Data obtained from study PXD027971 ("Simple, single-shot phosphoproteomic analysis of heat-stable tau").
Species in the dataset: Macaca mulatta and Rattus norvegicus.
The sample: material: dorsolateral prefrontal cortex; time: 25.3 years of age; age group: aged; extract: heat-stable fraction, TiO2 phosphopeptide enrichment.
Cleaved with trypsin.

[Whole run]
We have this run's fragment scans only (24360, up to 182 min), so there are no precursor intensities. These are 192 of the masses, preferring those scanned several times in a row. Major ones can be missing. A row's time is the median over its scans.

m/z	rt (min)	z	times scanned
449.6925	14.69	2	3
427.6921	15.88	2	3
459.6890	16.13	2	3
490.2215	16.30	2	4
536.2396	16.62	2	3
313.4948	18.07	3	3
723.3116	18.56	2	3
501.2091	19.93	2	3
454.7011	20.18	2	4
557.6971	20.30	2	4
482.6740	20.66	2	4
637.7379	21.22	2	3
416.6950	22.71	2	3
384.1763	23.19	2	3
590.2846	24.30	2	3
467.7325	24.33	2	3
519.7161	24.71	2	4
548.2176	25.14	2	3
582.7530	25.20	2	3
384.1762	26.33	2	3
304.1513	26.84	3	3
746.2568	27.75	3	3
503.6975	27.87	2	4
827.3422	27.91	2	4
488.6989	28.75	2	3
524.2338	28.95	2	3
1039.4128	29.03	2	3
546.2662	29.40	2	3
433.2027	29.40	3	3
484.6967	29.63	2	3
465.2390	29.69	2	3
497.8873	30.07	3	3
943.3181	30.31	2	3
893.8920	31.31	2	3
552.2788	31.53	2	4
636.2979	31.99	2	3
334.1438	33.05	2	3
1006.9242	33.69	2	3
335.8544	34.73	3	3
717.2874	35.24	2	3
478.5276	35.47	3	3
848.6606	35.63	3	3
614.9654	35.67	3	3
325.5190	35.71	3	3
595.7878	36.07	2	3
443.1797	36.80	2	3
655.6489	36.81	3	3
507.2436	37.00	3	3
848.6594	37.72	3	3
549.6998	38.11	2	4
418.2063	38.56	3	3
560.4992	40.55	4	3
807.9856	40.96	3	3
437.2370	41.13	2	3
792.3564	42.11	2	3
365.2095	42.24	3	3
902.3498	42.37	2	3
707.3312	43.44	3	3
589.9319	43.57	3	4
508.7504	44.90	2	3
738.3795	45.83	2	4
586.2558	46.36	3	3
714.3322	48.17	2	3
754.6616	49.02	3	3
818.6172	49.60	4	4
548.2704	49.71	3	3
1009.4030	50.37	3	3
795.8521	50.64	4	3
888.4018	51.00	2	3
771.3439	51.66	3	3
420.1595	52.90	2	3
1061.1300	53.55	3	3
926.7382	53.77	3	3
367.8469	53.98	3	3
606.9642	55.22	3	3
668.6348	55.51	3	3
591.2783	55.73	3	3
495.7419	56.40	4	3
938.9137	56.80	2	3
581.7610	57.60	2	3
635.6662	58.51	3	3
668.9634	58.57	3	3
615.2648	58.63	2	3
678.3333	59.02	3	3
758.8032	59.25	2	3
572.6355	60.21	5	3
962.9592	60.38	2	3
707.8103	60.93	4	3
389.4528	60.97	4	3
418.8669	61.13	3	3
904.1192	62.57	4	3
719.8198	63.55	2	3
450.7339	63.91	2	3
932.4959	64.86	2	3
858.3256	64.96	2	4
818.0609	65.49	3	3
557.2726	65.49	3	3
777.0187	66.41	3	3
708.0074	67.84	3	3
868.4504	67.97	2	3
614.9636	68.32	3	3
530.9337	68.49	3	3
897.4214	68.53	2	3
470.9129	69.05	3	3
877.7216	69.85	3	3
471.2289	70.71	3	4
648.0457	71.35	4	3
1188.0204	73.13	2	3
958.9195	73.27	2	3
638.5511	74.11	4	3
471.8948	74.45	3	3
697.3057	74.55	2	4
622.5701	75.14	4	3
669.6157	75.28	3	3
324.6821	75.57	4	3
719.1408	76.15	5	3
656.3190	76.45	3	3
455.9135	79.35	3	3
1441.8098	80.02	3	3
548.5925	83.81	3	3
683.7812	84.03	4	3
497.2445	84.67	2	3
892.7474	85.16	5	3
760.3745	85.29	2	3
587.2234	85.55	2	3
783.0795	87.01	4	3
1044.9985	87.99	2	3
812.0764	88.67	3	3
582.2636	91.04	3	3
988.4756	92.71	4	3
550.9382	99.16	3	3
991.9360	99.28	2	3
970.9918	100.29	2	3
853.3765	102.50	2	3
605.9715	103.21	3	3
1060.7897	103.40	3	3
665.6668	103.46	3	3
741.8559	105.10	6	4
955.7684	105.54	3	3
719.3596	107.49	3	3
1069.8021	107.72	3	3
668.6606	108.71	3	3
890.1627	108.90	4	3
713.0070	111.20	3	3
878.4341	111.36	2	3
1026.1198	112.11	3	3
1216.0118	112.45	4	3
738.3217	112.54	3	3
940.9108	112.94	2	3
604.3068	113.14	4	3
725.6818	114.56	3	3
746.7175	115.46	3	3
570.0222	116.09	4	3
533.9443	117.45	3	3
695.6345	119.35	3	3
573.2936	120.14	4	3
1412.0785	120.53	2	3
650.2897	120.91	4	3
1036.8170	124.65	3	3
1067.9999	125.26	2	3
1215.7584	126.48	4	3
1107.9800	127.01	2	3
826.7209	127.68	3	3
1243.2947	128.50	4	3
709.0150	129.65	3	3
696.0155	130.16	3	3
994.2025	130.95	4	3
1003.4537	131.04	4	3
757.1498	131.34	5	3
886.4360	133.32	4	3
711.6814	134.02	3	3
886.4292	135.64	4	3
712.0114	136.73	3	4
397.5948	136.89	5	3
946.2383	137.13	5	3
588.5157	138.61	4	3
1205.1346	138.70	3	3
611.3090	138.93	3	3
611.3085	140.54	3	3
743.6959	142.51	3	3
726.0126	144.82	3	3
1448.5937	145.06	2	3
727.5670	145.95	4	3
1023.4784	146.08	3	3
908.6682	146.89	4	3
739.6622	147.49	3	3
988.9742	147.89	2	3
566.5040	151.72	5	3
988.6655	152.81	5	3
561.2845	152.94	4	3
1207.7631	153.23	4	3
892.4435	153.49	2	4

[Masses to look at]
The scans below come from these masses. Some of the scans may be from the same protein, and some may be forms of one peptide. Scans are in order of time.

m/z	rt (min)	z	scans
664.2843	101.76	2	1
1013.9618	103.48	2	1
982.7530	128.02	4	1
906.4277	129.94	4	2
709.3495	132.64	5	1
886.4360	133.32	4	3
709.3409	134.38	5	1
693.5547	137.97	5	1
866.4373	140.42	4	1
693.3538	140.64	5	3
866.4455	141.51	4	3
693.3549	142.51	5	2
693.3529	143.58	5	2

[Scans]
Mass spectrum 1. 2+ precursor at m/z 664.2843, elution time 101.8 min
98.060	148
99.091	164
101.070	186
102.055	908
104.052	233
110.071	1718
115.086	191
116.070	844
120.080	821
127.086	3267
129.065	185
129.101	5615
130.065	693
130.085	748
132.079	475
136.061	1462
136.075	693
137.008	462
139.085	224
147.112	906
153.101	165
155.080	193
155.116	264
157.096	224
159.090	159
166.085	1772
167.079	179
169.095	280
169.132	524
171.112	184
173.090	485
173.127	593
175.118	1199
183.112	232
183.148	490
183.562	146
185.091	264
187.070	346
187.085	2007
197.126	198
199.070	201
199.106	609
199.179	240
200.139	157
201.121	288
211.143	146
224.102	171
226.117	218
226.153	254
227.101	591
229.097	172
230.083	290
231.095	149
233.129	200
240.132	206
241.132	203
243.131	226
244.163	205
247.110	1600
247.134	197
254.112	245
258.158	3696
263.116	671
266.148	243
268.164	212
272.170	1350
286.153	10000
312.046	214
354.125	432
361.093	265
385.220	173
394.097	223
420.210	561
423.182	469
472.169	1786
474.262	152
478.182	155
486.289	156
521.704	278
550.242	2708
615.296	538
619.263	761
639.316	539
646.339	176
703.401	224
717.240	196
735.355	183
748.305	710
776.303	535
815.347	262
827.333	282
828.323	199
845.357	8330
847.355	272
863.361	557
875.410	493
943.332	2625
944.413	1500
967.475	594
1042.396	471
Explained peaks: none made
Call: no confident match

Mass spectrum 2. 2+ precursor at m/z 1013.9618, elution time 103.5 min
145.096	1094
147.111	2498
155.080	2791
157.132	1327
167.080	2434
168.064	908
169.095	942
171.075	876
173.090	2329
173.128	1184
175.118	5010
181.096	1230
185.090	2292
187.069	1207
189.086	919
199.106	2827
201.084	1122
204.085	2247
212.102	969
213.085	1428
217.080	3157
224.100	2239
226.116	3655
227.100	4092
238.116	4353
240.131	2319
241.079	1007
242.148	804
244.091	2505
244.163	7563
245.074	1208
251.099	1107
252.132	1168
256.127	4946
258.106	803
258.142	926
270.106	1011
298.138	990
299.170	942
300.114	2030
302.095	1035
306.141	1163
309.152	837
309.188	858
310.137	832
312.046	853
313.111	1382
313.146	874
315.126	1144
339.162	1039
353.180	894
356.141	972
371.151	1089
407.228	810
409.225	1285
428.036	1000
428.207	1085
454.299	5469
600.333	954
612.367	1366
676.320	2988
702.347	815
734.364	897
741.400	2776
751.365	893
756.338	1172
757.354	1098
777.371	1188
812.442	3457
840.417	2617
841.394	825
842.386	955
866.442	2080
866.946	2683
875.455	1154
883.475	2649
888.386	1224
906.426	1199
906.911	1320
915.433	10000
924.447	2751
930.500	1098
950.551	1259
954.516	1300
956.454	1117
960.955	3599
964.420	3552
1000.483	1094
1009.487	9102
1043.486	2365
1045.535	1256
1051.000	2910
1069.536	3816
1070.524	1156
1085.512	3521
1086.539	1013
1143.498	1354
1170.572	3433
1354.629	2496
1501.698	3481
Explained peaks: 147.111 -> y1 +K; 244.163 -> y2 +P; 454.299 -> y4 +PL; 612.367 -> y6 +GT; 741.400 -> y7 +E; 812.442 -> y8 +A; 883.475 -> y9 +A; 954.516 -> y10 +A; 1069.536 -> y11 +D; 1170.572 -> y12 +T; 242.148 -> b3 +AIG; 299.170 -> b4 +G; 428.207 -> b5 +E; 866.442 -> y9-NH3; 1354.629 -> y14-H3PO4; 1501.698 -> y15-H3PO4; 751.365 -> y15-H3PO4^2+; 157.132 -> a2; 238.116 -> internal-GTP-H2O; 244.091 -> internal-GGE; 256.127 -> internal-GTP; 258.106 -> internal-DAA
Call: AIGGEFS[Phospho]DTDAAAEGTPLPK
Probability correct: 90%

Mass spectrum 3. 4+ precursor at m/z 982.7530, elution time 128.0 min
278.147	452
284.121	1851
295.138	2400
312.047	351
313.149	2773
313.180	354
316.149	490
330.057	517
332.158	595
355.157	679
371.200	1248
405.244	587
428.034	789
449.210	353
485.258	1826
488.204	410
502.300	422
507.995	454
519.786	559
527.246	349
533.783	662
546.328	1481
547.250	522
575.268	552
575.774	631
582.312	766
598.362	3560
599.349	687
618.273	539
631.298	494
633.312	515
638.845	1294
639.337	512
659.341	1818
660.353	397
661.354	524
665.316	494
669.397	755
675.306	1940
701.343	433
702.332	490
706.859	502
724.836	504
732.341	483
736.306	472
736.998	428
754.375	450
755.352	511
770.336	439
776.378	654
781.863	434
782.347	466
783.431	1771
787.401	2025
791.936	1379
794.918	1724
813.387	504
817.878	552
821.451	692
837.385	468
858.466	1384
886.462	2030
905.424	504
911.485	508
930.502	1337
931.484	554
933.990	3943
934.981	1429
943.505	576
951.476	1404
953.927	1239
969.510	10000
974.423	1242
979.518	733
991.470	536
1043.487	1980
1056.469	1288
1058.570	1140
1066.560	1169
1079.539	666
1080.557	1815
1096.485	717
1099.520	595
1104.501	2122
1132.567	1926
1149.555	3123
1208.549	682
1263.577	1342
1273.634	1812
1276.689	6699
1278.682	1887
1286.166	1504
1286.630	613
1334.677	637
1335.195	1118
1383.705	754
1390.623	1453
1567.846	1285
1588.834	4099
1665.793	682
Explained peaks: 371.200 -> y3 +HSK; 821.451 -> y7; 979.518 -> y9 +SA; 1080.557 -> y10 +T; 1276.689 -> y12 +PV; 638.845 -> y12^2+; 1588.834 -> y15 +PSQ; 794.918 -> y15^2+; 449.210 -> b3 +RYE; 659.341 -> b5 +PL; 787.401 -> b6 +Q; 886.462 -> b7 +V; 631.298 -> b10^2+ +T[Phospho]PP; 1665.793 -> b14; 969.510 -> b8-H3PO4; 485.258 -> b8-H3PO4^2+; 1066.560 -> b9-H3PO4; 533.783 -> b9-H3PO4^2+; 582.312 -> b10-H3PO4^2+; 1567.846 -> b14-H3PO4; 295.138 -> internal-PSQ-H2O; 313.149 -> internal-PSQ; 405.244 -> internal-PPPL; 502.300 -> internal-PPPPL; 599.349 -> internal-PPPPPL; 675.306 -> internal-PSQYAQ
Call: RYEPLQVT[Phospho]PPPPPLPSQYAQPSQPVTSASLHIHSK
Probability correct: 90%

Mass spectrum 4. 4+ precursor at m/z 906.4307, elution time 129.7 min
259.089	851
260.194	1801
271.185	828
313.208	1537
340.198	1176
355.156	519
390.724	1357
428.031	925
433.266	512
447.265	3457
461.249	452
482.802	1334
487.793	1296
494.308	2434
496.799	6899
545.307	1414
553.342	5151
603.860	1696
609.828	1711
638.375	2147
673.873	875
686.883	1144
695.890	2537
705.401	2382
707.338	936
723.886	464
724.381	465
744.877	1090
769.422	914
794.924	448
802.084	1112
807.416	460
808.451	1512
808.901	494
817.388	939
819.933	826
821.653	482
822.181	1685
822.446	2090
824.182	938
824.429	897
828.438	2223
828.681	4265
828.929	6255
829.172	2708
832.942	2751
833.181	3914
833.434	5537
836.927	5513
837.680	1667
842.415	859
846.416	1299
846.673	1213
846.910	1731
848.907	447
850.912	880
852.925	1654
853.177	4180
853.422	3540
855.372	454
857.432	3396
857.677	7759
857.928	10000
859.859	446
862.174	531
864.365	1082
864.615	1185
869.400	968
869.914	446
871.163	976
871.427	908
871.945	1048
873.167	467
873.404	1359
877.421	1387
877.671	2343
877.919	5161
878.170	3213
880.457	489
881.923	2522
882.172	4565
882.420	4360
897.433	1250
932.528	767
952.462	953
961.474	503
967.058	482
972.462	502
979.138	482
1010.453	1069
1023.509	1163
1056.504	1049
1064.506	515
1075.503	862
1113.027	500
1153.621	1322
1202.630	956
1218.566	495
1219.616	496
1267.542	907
Explained peaks: 260.194 -> y2 +LK; 494.308 -> y4 +PH; 705.401 -> y6 +PN; 487.793 -> y8^2+ +RI; 545.307 -> y9^2+ +D; 609.828 -> y10^2+ +E; 723.886 -> y12^2+ +ID; 836.927 -> y14^2+ +PE; 313.208 -> b2 +RR; 340.198 -> b6^2+; 390.724 -> b7^2+ +T; 447.265 -> b8^2+ +L; 496.799 -> b9^2+ +V; 553.342 -> b10^2+ +L; 603.860 -> b11^2+ +T; 744.877 -> b13^2+ +S[Phospho]D; 808.901 -> b14^2+ +Q; 1267.542 -> b21^2+; 871.427 -> y15-H3PO4^2+; 638.375 -> b12-H3PO4^2+; 695.890 -> b13-H3PO4^2+; 881.923 -> p-H3PO4^4+; 882.172 -> p-H3PO4^4+ isotope; 882.420 -> p-H3PO4^4+ 2nd isotope
Call: RRPTPATLVLTS[Phospho]DQS[Phospho]S[Phospho]PEIDEDRIPNPHLK
Probability correct: 85%
Other possibilities: RRPTPATLVLT[Phospho]SDQS[Phospho]S[Phospho]PEIDEDRIPNPHLK 10%
Too few site-determining ions to place the modification firmly.

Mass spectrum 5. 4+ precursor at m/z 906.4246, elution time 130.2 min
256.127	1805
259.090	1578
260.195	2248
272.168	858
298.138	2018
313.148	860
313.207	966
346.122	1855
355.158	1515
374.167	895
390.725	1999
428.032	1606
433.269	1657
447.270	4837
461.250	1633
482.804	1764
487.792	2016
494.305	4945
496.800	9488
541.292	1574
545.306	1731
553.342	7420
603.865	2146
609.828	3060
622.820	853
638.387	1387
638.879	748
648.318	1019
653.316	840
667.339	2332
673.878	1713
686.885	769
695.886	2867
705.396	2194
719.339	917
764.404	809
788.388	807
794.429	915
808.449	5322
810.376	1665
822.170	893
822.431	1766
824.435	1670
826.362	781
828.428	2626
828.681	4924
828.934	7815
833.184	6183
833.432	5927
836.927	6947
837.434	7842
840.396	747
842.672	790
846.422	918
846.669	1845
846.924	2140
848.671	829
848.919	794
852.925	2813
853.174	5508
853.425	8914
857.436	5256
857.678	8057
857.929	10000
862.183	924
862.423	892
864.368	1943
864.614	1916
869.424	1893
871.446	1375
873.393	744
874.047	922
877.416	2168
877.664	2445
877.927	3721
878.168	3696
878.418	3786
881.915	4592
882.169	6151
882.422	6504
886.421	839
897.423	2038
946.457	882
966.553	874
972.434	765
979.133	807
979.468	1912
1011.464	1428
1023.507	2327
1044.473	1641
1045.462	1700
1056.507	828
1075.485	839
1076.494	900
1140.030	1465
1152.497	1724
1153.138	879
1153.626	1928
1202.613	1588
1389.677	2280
Same precursor as scan 4. Shared peaks include that scan's b11^2+, y2, y4, y6, y8^2+, y9^2+, y10^2+ and y14^2+.
Explained peaks: 260.195 -> y2 +LK; 494.305 -> y4 +PH; 705.396 -> y6 +PN; 487.792 -> y8^2+ +RI; 545.306 -> y9^2+ +D; 609.828 -> y10^2+ +E; 667.339 -> y11^2+ +D; 836.927 -> y14^2+ +PEI; 313.207 -> b2 +RR; 390.725 -> b7^2+; 447.270 -> b8^2+ +L; 496.800 -> b9^2+ +V; 553.342 -> b10^2+ +L; 603.865 -> b11^2+ +T; 828.428 -> y14-NH3^2+; 871.446 -> y15-H3PO4^2+; 1076.494 -> y18-H3PO4^2+; 695.886 -> b13-H3PO4^2+; 881.915 -> p-H3PO4^4+; 837.434 -> y14^2+ isotope; 882.169 -> p-H3PO4^4+ isotope; 882.422 -> p-H3PO4^4+ 2nd isotope
Call: RRPTPATLVLTS[Phospho]DQS[Phospho]S[Phospho]PEIDEDRIPNPHLK
Probability correct: 90%

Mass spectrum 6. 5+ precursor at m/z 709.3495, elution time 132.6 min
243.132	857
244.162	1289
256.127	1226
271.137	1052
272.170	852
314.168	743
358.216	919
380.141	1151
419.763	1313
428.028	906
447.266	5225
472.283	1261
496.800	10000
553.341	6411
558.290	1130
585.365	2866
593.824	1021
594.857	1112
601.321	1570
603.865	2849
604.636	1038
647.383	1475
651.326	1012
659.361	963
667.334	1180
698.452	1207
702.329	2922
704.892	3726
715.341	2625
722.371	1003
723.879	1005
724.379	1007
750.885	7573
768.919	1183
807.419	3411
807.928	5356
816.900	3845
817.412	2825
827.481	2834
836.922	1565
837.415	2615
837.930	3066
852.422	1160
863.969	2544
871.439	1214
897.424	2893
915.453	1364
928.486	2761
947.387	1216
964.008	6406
Against scan 5, the neutral mass is about 79.96 Da lighter. Shared peaks include that scan's b8^2+, b9^2+, b10^2+, b11^2+, y11^2+ and y14^2+.
Explained peaks: 667.334 -> y11^2+; 723.879 -> y12^2+ +I; 836.922 -> y14^2+ +PE; 558.290 -> y14^3+; 447.266 -> b8^2+; 496.800 -> b9^2+ +V; 553.341 -> b10^2+ +L; 603.865 -> b11^2+ +T; 647.383 -> b12^2+ +S; 704.892 -> b13^2+ +D; 768.919 -> b14^2+ +Q; 852.422 -> b15^2+ +S[Phospho]; 601.321 -> y10-NH3^2+; 871.439 -> y15-H3PO4^2+; 594.857 -> b11-H2O^2+; 724.379 -> y12^2+ isotope
Call: RRPTPATLVLTSDQS[Phospho]S[Phospho]PEIDEDRIPNPHLK
Probability correct: 90%

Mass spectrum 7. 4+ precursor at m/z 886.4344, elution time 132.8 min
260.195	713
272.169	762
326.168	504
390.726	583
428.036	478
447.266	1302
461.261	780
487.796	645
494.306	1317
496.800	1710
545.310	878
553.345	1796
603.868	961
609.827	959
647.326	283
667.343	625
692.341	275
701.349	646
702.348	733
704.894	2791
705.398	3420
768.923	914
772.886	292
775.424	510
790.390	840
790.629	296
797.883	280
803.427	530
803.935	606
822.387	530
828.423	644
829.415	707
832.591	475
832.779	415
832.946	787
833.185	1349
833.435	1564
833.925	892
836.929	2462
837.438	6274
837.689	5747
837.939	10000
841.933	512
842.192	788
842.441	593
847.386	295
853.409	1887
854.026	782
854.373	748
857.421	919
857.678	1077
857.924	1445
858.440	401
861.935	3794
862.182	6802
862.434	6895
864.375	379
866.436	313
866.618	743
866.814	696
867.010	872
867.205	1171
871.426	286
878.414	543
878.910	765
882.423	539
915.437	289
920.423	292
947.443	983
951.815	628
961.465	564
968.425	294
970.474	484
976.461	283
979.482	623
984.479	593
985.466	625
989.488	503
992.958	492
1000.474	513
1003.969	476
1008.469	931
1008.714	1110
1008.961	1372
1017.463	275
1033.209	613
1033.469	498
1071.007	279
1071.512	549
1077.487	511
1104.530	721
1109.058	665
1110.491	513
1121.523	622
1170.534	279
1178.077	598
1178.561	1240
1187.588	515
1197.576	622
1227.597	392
Same neutral mass as scan 6, in a different charge state and at about the same time. Recurring here: scan 6's b8^2+, b9^2+, b10^2+, b11^2+, b13^2+, b14^2+, y11^2+ and y14^2+.
Explained peaks: 260.195 -> y2 +LK; 494.306 -> y4 +PH; 705.398 -> y6 +PN; 487.796 -> y8^2+ +RI; 545.310 -> y9^2+ +D; 609.827 -> y10^2+ +E; 667.343 -> y11^2+ +D; 836.929 -> y14^2+ +PEI; 920.423 -> y15^2+ +S[Phospho]; 1077.487 -> y28^3+; 390.726 -> b7^2+; 447.266 -> b8^2+ +L; 496.800 -> b9^2+ +V; 553.345 -> b10^2+ +L; 603.868 -> b11^2+ +T; 704.894 -> b13^2+ +SD; 768.923 -> b14^2+ +Q; 828.423 -> y14-NH3^2+; 803.427 -> b15-H3PO4^2+; 1178.561 -> b21-H3PO4^2+; 861.935 -> p-H3PO4^4+; 803.935 -> b15-H3PO4^2+ isotope; 862.182 -> p-H3PO4^4+ isotope; 862.434 -> p-H3PO4^4+ 2nd isotope
Call: RRPTPATLVLTSDQS[Phospho]S[Phospho]PEIDEDRIPNPHLK
Probability correct: 98%

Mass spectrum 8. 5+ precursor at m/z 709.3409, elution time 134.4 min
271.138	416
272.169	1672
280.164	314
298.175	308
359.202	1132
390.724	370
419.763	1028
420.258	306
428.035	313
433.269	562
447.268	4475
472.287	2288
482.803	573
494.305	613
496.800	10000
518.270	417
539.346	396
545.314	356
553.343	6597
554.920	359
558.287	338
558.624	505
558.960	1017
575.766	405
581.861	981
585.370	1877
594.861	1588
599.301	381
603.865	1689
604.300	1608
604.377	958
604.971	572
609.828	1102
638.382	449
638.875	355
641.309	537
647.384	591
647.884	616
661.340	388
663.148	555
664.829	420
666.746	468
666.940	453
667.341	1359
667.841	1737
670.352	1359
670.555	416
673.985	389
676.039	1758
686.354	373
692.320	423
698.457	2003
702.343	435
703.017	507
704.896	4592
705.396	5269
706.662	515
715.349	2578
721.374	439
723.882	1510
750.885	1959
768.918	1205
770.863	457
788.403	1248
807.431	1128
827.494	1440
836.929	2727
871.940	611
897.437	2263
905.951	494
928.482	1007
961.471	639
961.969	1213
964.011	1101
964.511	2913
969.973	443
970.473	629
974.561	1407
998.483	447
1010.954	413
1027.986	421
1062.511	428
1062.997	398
Same neutral mass as scan 7, in a different charge state, but 2 min later. The peaks in common include that scan's b11^2+, b13^2+, b14^2+, y4, y6, y10^2+, y11^2+ and y14^2+.
Explained peaks: 494.305 -> y4; 705.396 -> y6 +PN; 609.828 -> y10^2+; 667.341 -> y11^2+ +D; 723.882 -> y12^2+ +I; 788.403 -> y13^2+ +E; 836.929 -> y14^2+ +P; 558.287 -> y14^3+; 390.724 -> b7^2+; 447.268 -> b8^2+ +L; 496.800 -> b9^2+ +V; 553.343 -> b10^2+ +L; 603.865 -> b11^2+ +T; 647.384 -> b12^2+ +S; 704.896 -> b13^2+ +D; 768.918 -> b14^2+ +Q; 594.861 -> b11-H2O^2+; 558.624 -> y14^3+ isotope; 647.884 -> b12^2+ isotope; 667.841 -> y11^2+ isotope
Call: RRPTPATLVLTSDQS[Phospho]S[Phospho]PEIDEDRIPNPHLK
Probability correct: 85%
Other possibilities: anything else 15%

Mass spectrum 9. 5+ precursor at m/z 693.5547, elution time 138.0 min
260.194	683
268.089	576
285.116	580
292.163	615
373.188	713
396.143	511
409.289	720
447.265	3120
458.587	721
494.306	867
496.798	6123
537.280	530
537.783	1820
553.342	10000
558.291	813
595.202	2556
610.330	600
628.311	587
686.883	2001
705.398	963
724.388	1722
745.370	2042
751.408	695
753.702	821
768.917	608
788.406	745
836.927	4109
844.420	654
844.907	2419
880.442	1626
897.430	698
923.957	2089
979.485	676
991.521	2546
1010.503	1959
Explained peaks: 260.194 -> y2 +LK; 494.306 -> y4 +PH; 705.398 -> y6 +PN; 788.406 -> y13^2+; 836.927 -> y14^2+ +P; 558.291 -> y14^3+; 880.442 -> y15^2+ +S; 923.957 -> y16^2+ +S; 447.265 -> b8^2+; 496.798 -> b9^2+ +V; 553.342 -> b10^2+ +L; 979.485 -> y17-NH3^2+
Call: RRPTPATLVLTS[Phospho]DQSSPEIDEDRIPNPHLK isolated at M+1
Probability correct: 45%
Other possibilities: RRPTPATLVLT[Phospho]SDQSSPEIDEDRIPNPHLK isolated at M+1 20%; RRPTPATLVLTSDQS[Phospho]SPEIDEDRIPNPHLK isolated at M+1 15%; RRPTPATLVLTSDQSS[Phospho]PEIDEDRIPNPHLK isolated at M+1 10%
Too few site-determining ions to place the modification firmly.

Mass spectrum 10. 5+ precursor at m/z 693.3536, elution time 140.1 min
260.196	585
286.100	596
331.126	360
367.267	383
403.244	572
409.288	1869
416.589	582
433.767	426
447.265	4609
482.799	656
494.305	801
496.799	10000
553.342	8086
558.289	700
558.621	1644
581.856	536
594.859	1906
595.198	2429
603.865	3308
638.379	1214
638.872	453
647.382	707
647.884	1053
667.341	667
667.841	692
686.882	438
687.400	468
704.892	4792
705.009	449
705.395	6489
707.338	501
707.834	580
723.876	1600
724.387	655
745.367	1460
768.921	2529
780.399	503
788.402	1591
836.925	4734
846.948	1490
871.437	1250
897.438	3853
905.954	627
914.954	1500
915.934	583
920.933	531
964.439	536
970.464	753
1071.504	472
Compared with scan 8, this peptide measures about 79.94 Da lighter. Recurring here: scan 8's b14^2+, y4, y6, y11^2+, y12^2+, y13^2+, y14^2+ and y14^3+.
Explained peaks: 260.196 -> y2 +LK; 494.305 -> y4 +PH; 705.395 -> y6 +PN; 667.341 -> y11^2+; 723.876 -> y12^2+ +I; 788.402 -> y13^2+ +E; 836.925 -> y14^2+ +P; 558.289 -> y14^3+; 447.265 -> b8^2+; 496.799 -> b9^2+ +V; 553.342 -> b10^2+ +L; 603.865 -> b11^2+ +T; 647.382 -> b12^2+ +S; 704.892 -> b13^2+ +D; 768.921 -> b14^2+ +Q; 871.437 -> y15-H3PO4^2+; 914.954 -> y16-H3PO4^2+; 594.859 -> b11-H2O^2+; 638.379 -> b12-H2O^2+; 638.872 -> b12-NH3^2+; 846.948 -> b16-H3PO4^2+; 647.884 -> b12^2+ isotope; 667.841 -> y11^2+ isotope
Call: RRPTPATLVLTSDQSS[Phospho]PEIDEDRIPNPHLK
Probability correct: 98%

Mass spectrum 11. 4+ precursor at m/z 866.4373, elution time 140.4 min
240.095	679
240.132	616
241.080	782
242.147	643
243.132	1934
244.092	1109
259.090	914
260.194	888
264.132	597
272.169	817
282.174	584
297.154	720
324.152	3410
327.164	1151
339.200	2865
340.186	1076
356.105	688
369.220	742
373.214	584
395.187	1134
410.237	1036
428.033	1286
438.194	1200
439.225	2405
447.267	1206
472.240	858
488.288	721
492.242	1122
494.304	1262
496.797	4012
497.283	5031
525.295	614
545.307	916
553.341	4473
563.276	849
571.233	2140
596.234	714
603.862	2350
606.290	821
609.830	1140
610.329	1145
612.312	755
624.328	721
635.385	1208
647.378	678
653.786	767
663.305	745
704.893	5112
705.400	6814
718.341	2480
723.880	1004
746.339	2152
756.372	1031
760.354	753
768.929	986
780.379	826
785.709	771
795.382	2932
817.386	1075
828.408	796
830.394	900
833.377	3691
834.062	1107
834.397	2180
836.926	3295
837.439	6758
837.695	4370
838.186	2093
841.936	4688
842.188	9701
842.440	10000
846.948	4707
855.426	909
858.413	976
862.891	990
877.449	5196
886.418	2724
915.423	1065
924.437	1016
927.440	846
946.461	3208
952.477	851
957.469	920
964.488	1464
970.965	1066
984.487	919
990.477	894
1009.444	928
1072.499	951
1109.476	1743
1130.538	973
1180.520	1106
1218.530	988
Same neutral mass as scan 10, at another charge and at about the same time. Recurring here: scan 10's b12^2+, b13^2+, b14^2+, y2, y4, y6, y12^2+ and y14^2+.
Explained peaks: 260.194 -> y2 +LK; 494.304 -> y4 +PH; 705.400 -> y6 +PN; 545.307 -> y9^2+ +DRI; 609.830 -> y10^2+ +E; 723.880 -> y12^2+ +ID; 836.926 -> y14^2+ +PE; 447.267 -> b8^2+; 496.797 -> b9^2+ +V; 553.341 -> b10^2+ +L; 603.862 -> b11^2+ +T; 647.378 -> b12^2+ +S; 704.893 -> b13^2+ +D; 768.929 -> b14^2+ +Q; 830.394 -> b22^3+; 952.477 -> b25^3+ +RIP; 990.477 -> b26^3+ +N; 828.408 -> y14-NH3^2+; 1130.538 -> y20-H3PO4^2+; 488.288 -> b9-NH3^2+; 846.948 -> b16-H3PO4^2+; 841.936 -> p-H3PO4^4+; 340.186 -> internal-PEI; 610.329 -> y10^2+ isotope; 842.188 -> p-H3PO4^4+ isotope; 842.440 -> p-H3PO4^4+ 2nd isotope
Call: RRPTPATLVLTSDQSS[Phospho]PEIDEDRIPNPHLK
Probability correct: 80%
Other possibilities: RRPTPATLVLTSDQS[Phospho]SPEIDEDRIPNPHLK 15%
Too few site-determining ions to place the modification firmly.

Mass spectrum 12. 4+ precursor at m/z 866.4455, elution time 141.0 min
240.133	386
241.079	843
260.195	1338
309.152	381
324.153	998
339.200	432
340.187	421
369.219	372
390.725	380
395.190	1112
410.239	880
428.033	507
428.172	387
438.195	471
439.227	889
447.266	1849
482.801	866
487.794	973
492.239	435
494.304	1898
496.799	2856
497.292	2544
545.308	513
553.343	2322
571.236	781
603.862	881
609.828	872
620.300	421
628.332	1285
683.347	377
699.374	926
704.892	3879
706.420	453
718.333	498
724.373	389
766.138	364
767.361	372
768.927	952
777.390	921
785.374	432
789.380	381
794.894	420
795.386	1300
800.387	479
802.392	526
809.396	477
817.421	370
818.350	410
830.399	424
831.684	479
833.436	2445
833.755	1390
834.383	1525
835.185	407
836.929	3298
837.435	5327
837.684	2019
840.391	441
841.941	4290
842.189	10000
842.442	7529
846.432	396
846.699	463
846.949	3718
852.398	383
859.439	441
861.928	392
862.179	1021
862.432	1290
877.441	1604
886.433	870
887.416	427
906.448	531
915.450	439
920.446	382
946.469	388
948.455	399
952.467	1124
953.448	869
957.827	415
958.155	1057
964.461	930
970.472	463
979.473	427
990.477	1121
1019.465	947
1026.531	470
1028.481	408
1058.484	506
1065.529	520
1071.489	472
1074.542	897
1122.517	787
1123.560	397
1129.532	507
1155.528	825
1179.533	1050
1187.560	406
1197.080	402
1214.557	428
The same neutral mass as scan 10, at another charge. Shared peaks include scan 10's b9^2+, b10^2+, b11^2+, b13^2+, b14^2+, y2, y4 and y14^2+.
Explained peaks: 260.195 -> y2 +LK; 494.304 -> y4 +PH; 487.794 -> y8^2+; 545.308 -> y9^2+ +D; 609.828 -> y10^2+ +E; 836.929 -> y14^2+; 1179.533 -> y20^2+; 390.725 -> b7^2+; 447.266 -> b8^2+ +L; 496.799 -> b9^2+ +V; 553.343 -> b10^2+ +L; 603.862 -> b11^2+ +T; 704.892 -> b13^2+ +SD; 768.927 -> b14^2+ +Q; 1065.529 -> b19^2+; 1187.560 -> b21^2+ +DE; 952.467 -> b25^3+; 990.477 -> b26^3+ +N; 1019.465 -> y17-NH3^2+; 846.949 -> b16-H3PO4^2+; 887.416 -> b16-NH3^2+; 841.941 -> p-H3PO4^4+; 861.928 -> p-H2O^4+; 862.179 -> p-NH3^4+; 309.152 -> internal-PNP; 340.187 -> internal-PEI; 837.435 -> y14^2+ isotope; 842.189 -> p-H3PO4^4+ isotope; 842.442 -> p-H3PO4^4+ 2nd isotope; 862.432 -> p-NH3^4+ isotope
Call: RRPTPATLVLTSDQSS[Phospho]PEIDEDRIPNPHLK
Probability correct: 80%
Other possibilities: RRPTPATLVLTSDQS[Phospho]SPEIDEDRIPNPHLK 10%
Too few site-determining ions to place the modification firmly.

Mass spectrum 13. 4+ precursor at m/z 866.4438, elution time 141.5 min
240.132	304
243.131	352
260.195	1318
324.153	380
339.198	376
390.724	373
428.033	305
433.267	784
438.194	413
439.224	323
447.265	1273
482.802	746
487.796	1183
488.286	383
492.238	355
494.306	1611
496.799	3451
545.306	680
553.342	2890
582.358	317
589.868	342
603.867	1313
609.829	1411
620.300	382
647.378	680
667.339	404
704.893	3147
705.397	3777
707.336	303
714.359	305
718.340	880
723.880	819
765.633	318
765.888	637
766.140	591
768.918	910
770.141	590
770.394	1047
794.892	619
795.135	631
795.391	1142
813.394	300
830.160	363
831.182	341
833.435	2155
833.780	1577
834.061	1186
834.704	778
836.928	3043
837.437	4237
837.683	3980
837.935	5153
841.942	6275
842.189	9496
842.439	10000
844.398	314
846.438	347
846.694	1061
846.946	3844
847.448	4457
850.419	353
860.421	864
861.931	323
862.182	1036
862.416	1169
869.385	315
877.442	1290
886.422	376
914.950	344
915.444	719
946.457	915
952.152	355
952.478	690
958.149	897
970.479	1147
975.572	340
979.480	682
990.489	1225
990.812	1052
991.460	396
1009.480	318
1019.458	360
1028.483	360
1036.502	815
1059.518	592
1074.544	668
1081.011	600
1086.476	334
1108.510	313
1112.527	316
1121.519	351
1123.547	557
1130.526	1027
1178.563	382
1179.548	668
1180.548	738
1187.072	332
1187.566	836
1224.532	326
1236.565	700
The same neutral mass as scan 10, at another charge. Recurring here: that scan's b13^2+, b14^2+, y2, y4, y6, y11^2+, y12^2+ and y14^2+.
Explained peaks: 260.195 -> y2 +LK; 494.306 -> y4 +PH; 705.397 -> y6 +PN; 487.796 -> y8^2+ +RI; 545.306 -> y9^2+ +D; 609.829 -> y10^2+ +E; 667.339 -> y11^2+ +D; 723.880 -> y12^2+ +I; 836.928 -> y14^2+ +PE; 390.724 -> b7^2+; 447.265 -> b8^2+ +L; 496.799 -> b9^2+ +V; 553.342 -> b10^2+ +L; 603.867 -> b11^2+ +T; 647.378 -> b12^2+ +S; 704.893 -> b13^2+ +D; 768.918 -> b14^2+ +Q; 1187.566 -> b21^2+; 952.478 -> b25^3+; 990.489 -> b26^3+ +N; 914.950 -> y16-H3PO4^2+; 1019.458 -> y17-NH3^2+; 1036.502 -> y18-H3PO4^2+; 1130.526 -> y20-H3PO4^2+; 1187.072 -> y21-H3PO4^2+; 975.572 -> b9-NH3; 488.286 -> b9-NH3^2+; 846.946 -> b16-H3PO4^2+; 1178.563 -> b21-H2O^2+; 1236.565 -> b22-NH3^2+; 841.942 -> p-H3PO4^4+; 861.931 -> p-H2O^4+; 862.182 -> p-NH3^4+; 837.437 -> y14^2+ isotope; 837.935 -> y14^2+ 2nd isotope; 842.189 -> p-H3PO4^4+ isotope; 842.439 -> p-H3PO4^4+ 2nd isotope; 847.448 -> b16-H3PO4^2+ isotope; 915.444 -> y16-H3PO4^2+ isotope
Call: RRPTPATLVLTSDQSS[Phospho]PEIDEDRIPNPHLK
Probability correct: 85%
Other possibilities: RRPTPATLVLTSDQS[Phospho]SPEIDEDRIPNPHLK 15%
Too few site-determining ions to place the modification firmly.

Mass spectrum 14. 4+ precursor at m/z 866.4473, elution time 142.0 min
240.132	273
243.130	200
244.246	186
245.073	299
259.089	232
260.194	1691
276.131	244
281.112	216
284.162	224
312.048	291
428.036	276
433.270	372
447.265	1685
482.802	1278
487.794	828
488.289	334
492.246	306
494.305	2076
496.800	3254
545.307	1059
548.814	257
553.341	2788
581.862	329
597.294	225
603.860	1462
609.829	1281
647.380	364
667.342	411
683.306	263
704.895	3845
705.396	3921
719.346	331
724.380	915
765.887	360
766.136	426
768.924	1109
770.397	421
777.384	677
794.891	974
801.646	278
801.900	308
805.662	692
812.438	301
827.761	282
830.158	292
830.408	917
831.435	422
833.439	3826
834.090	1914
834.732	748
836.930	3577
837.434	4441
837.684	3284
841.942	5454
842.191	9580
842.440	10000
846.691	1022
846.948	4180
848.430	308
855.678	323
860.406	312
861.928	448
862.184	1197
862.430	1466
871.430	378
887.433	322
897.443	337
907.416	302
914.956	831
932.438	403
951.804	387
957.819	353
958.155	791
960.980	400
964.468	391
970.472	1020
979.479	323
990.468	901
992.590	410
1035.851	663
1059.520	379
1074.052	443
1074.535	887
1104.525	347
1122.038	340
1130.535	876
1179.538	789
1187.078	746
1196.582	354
The same precursor as scan 13. Shared peaks include that scan's y2, y4, y6, y8^2+, y9^2+, y10^2+, y11^2+ and y14^2+.
Explained peaks: 260.194 -> y2 +LK; 494.305 -> y4 +PH; 705.396 -> y6 +PN; 487.794 -> y8^2+ +RI; 545.307 -> y9^2+ +D; 609.829 -> y10^2+ +E; 667.342 -> y11^2+ +D; 836.930 -> y14^2+ +PEI; 447.265 -> b8^2+; 992.590 -> b9 +V; 496.800 -> b9^2+; 553.341 -> b10^2+ +L; 603.860 -> b11^2+ +T; 647.380 -> b12^2+ +S; 704.895 -> b13^2+ +D; 768.924 -> b14^2+ +Q; 812.438 -> b15^2+ +S; 990.468 -> b26^3+; 914.956 -> y16-H3PO4^2+; 1130.535 -> y20-H3PO4^2+; 1187.078 -> y21-H3PO4^2+; 488.289 -> b9-NH3^2+; 846.948 -> b16-H3PO4^2+; 1074.052 -> b20-H3PO4^2+; 841.942 -> p-H3PO4^4+; 861.928 -> p-H2O^4+; 862.184 -> p-NH3^4+; 243.130 -> internal-EI; 245.073 -> internal-DE; 837.434 -> y14^2+ isotope; 842.191 -> p-H3PO4^4+ isotope; 842.440 -> p-H3PO4^4+ 2nd isotope; 862.430 -> p-NH3^4+ isotope
Call: RRPTPATLVLTSDQSS[Phospho]PEIDEDRIPNPHLK
Probability correct: 90%

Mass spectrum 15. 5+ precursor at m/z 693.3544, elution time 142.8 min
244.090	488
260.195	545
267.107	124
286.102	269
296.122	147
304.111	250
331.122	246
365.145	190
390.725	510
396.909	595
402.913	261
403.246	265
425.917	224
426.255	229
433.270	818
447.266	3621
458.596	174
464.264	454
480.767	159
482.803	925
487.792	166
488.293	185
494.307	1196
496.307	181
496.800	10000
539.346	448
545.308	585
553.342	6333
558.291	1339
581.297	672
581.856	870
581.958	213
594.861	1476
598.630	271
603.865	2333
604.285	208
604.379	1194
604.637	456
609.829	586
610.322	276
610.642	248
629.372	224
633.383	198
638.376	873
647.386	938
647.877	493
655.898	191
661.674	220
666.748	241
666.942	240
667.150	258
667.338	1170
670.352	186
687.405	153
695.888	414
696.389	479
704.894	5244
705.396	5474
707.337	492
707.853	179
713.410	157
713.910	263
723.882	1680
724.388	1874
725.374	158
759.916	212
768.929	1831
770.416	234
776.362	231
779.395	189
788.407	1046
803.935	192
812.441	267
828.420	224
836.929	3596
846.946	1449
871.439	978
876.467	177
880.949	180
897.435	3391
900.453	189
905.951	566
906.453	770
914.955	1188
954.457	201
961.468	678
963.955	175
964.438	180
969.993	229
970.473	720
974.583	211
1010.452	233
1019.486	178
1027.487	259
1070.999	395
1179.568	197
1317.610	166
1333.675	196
Same precursor as scan 10, but 3 min later. Recurring here: that scan's y2, y4, y6, y11^2+, y12^2+, y13^2+, y14^2+ and y14^3+.
Explained peaks: 260.195 -> y2 +LK; 494.307 -> y4 +PH; 705.396 -> y6 +PN; 974.583 -> y8 +RI; 487.792 -> y8^2+; 545.308 -> y9^2+ +D; 609.829 -> y10^2+ +E; 1333.675 -> y11 +D; 667.338 -> y11^2+; 723.882 -> y12^2+ +I; 788.407 -> y13^2+ +E; 836.929 -> y14^2+ +P; 558.291 -> y14^3+; 963.955 -> y16^2+ +SS[Phospho]; 390.725 -> b7^2+; 447.266 -> b8^2+ +L; 496.800 -> b9^2+ +V; 553.342 -> b10^2+ +L; 603.865 -> b11^2+ +T; 402.913 -> b11^3+; 647.386 -> b12^2+ +S; 704.894 -> b13^2+ +D; 768.929 -> b14^2+ +Q; 812.441 -> b15^2+ +S; 779.395 -> y13-H2O^2+; 828.420 -> y14-NH3^2+; 871.439 -> y15-H3PO4^2+; 914.955 -> y16-H3PO4^2+; 488.293 -> b9-NH3^2+; 594.861 -> b11-H2O^2+; 638.376 -> b12-H2O^2+; 695.888 -> b13-H2O^2+; 696.389 -> b13-NH3^2+; 759.916 -> b14-H2O^2+; 846.946 -> b16-H3PO4^2+; 244.090 -> internal-DQ; 286.102 -> internal-TSD-H2O; 304.111 -> internal-TSD; 331.122 -> internal-SDQ; 403.246 -> b11^3+ isotope; 724.388 -> y12^2+ isotope
Call: RRPTPATLVLTSDQSS[Phospho]PEIDEDRIPNPHLK
Probability correct: 99%

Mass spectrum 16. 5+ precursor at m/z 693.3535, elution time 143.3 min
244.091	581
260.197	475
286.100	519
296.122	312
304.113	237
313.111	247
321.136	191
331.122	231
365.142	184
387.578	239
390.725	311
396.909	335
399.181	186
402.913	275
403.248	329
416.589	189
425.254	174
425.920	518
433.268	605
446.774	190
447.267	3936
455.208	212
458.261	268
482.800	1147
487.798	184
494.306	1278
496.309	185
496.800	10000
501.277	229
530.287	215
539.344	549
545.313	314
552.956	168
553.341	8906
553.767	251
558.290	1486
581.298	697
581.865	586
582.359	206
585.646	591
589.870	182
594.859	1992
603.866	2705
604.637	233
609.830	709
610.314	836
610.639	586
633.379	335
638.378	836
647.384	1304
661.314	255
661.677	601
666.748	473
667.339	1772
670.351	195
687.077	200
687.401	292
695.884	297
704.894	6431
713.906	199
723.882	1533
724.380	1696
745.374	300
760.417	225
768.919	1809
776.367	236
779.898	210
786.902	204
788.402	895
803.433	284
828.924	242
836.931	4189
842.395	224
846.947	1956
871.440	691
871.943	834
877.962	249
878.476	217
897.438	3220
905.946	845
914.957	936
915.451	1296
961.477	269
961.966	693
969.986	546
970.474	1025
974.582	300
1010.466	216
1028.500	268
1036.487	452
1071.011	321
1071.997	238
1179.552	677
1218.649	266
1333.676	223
Same precursor as scan 10, but 3 min later. Recurring here: scan 10's b14^2+, y2, y4, y11^2+, y12^2+, y13^2+, y14^2+ and y14^3+.
Explained peaks: 260.197 -> y2 +LK; 494.306 -> y4 +PH; 974.582 -> y8; 487.798 -> y8^2+; 545.313 -> y9^2+ +D; 1218.649 -> y10 +E; 609.830 -> y10^2+; 1333.676 -> y11 +D; 667.339 -> y11^2+; 723.882 -> y12^2+ +I; 788.402 -> y13^2+ +E; 836.931 -> y14^2+ +P; 558.290 -> y14^3+; 390.725 -> b7^2+; 447.267 -> b8^2+ +L; 496.800 -> b9^2+ +V; 553.341 -> b10^2+ +L; 603.866 -> b11^2+ +T; 402.913 -> b11^3+; 647.384 -> b12^2+ +S; 704.894 -> b13^2+ +D; 768.919 -> b14^2+ +Q; 779.898 -> y13-NH3^2+; 871.440 -> y15-H3PO4^2+; 914.957 -> y16-H3PO4^2+; 594.859 -> b11-H2O^2+; 638.378 -> b12-H2O^2+; 695.884 -> b13-H2O^2+; 803.433 -> b15-H2O^2+; 846.947 -> b16-H3PO4^2+; 244.091 -> internal-DQ; 286.100 -> internal-TSD-H2O; 304.113 -> internal-TSD; 313.111 -> internal-SDQ-H2O; 331.122 -> internal-SDQ; 455.208 -> internal-PEID; 403.248 -> b11^3+ isotope; 724.380 -> y12^2+ isotope; 871.943 -> y15-H3PO4^2+ isotope; 915.451 -> y16-H3PO4^2+ isotope
Call: RRPTPATLVLTSDQSS[Phospho]PEIDEDRIPNPHLK
Probability correct: 95%

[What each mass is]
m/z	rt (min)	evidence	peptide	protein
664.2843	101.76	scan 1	unassigned	-
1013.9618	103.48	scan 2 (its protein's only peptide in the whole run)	AIGGEFS[Phospho]DTDAAAEGTPLPK	Transforming acidic coiled-coil-containing protein C-terminal domain-containing protein (G7MZ51) (rests on one peptide)
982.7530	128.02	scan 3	RYEPLQVT[Phospho]PPPPPLPSQYAQPSQPVTSASLHIHSK	TJP1
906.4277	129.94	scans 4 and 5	RRPTPATLVLTS[Phospho]DQS[Phospho]S[Phospho]PEIDEDRIPNPHLK	Protein phosphatase 1 regulatory subunit 1A (A0A8J8XGA7)
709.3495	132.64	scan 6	RRPTPATLVLTSDQS[Phospho]S[Phospho]PEIDEDRIPNPHLK	Protein phosphatase 1 regulatory subunit 1A (A0A8J8XGA7)
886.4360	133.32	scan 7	RRPTPATLVLTSDQS[Phospho]S[Phospho]PEIDEDRIPNPHLK	Protein phosphatase 1 regulatory subunit 1A (A0A8J8XGA7)
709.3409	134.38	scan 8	RRPTPATLVLTSDQS[Phospho]S[Phospho]PEIDEDRIPNPHLK	Protein phosphatase 1 regulatory subunit 1A (A0A8J8XGA7)
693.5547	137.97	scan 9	RRPTPATLVLTS[Phospho]DQSSPEIDEDRIPNPHLK isolated at M+1 (site uncertain)	Protein phosphatase 1 regulatory subunit 1A (A0A8J8XGA7)
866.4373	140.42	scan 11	RRPTPATLVLTSDQSS[Phospho]PEIDEDRIPNPHLK (site uncertain)	Protein phosphatase 1 regulatory subunit 1A (A0A8J8XGA7)
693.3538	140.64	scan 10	RRPTPATLVLTSDQSS[Phospho]PEIDEDRIPNPHLK	Protein phosphatase 1 regulatory subunit 1A (A0A8J8XGA7)
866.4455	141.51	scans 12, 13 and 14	RRPTPATLVLTSDQSS[Phospho]PEIDEDRIPNPHLK	Protein phosphatase 1 regulatory subunit 1A (A0A8J8XGA7)
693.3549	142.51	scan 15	RRPTPATLVLTSDQSS[Phospho]PEIDEDRIPNPHLK	Protein phosphatase 1 regulatory subunit 1A (A0A8J8XGA7)
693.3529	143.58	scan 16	RRPTPATLVLTSDQSS[Phospho]PEIDEDRIPNPHLK	Protein phosphatase 1 regulatory subunit 1A (A0A8J8XGA7)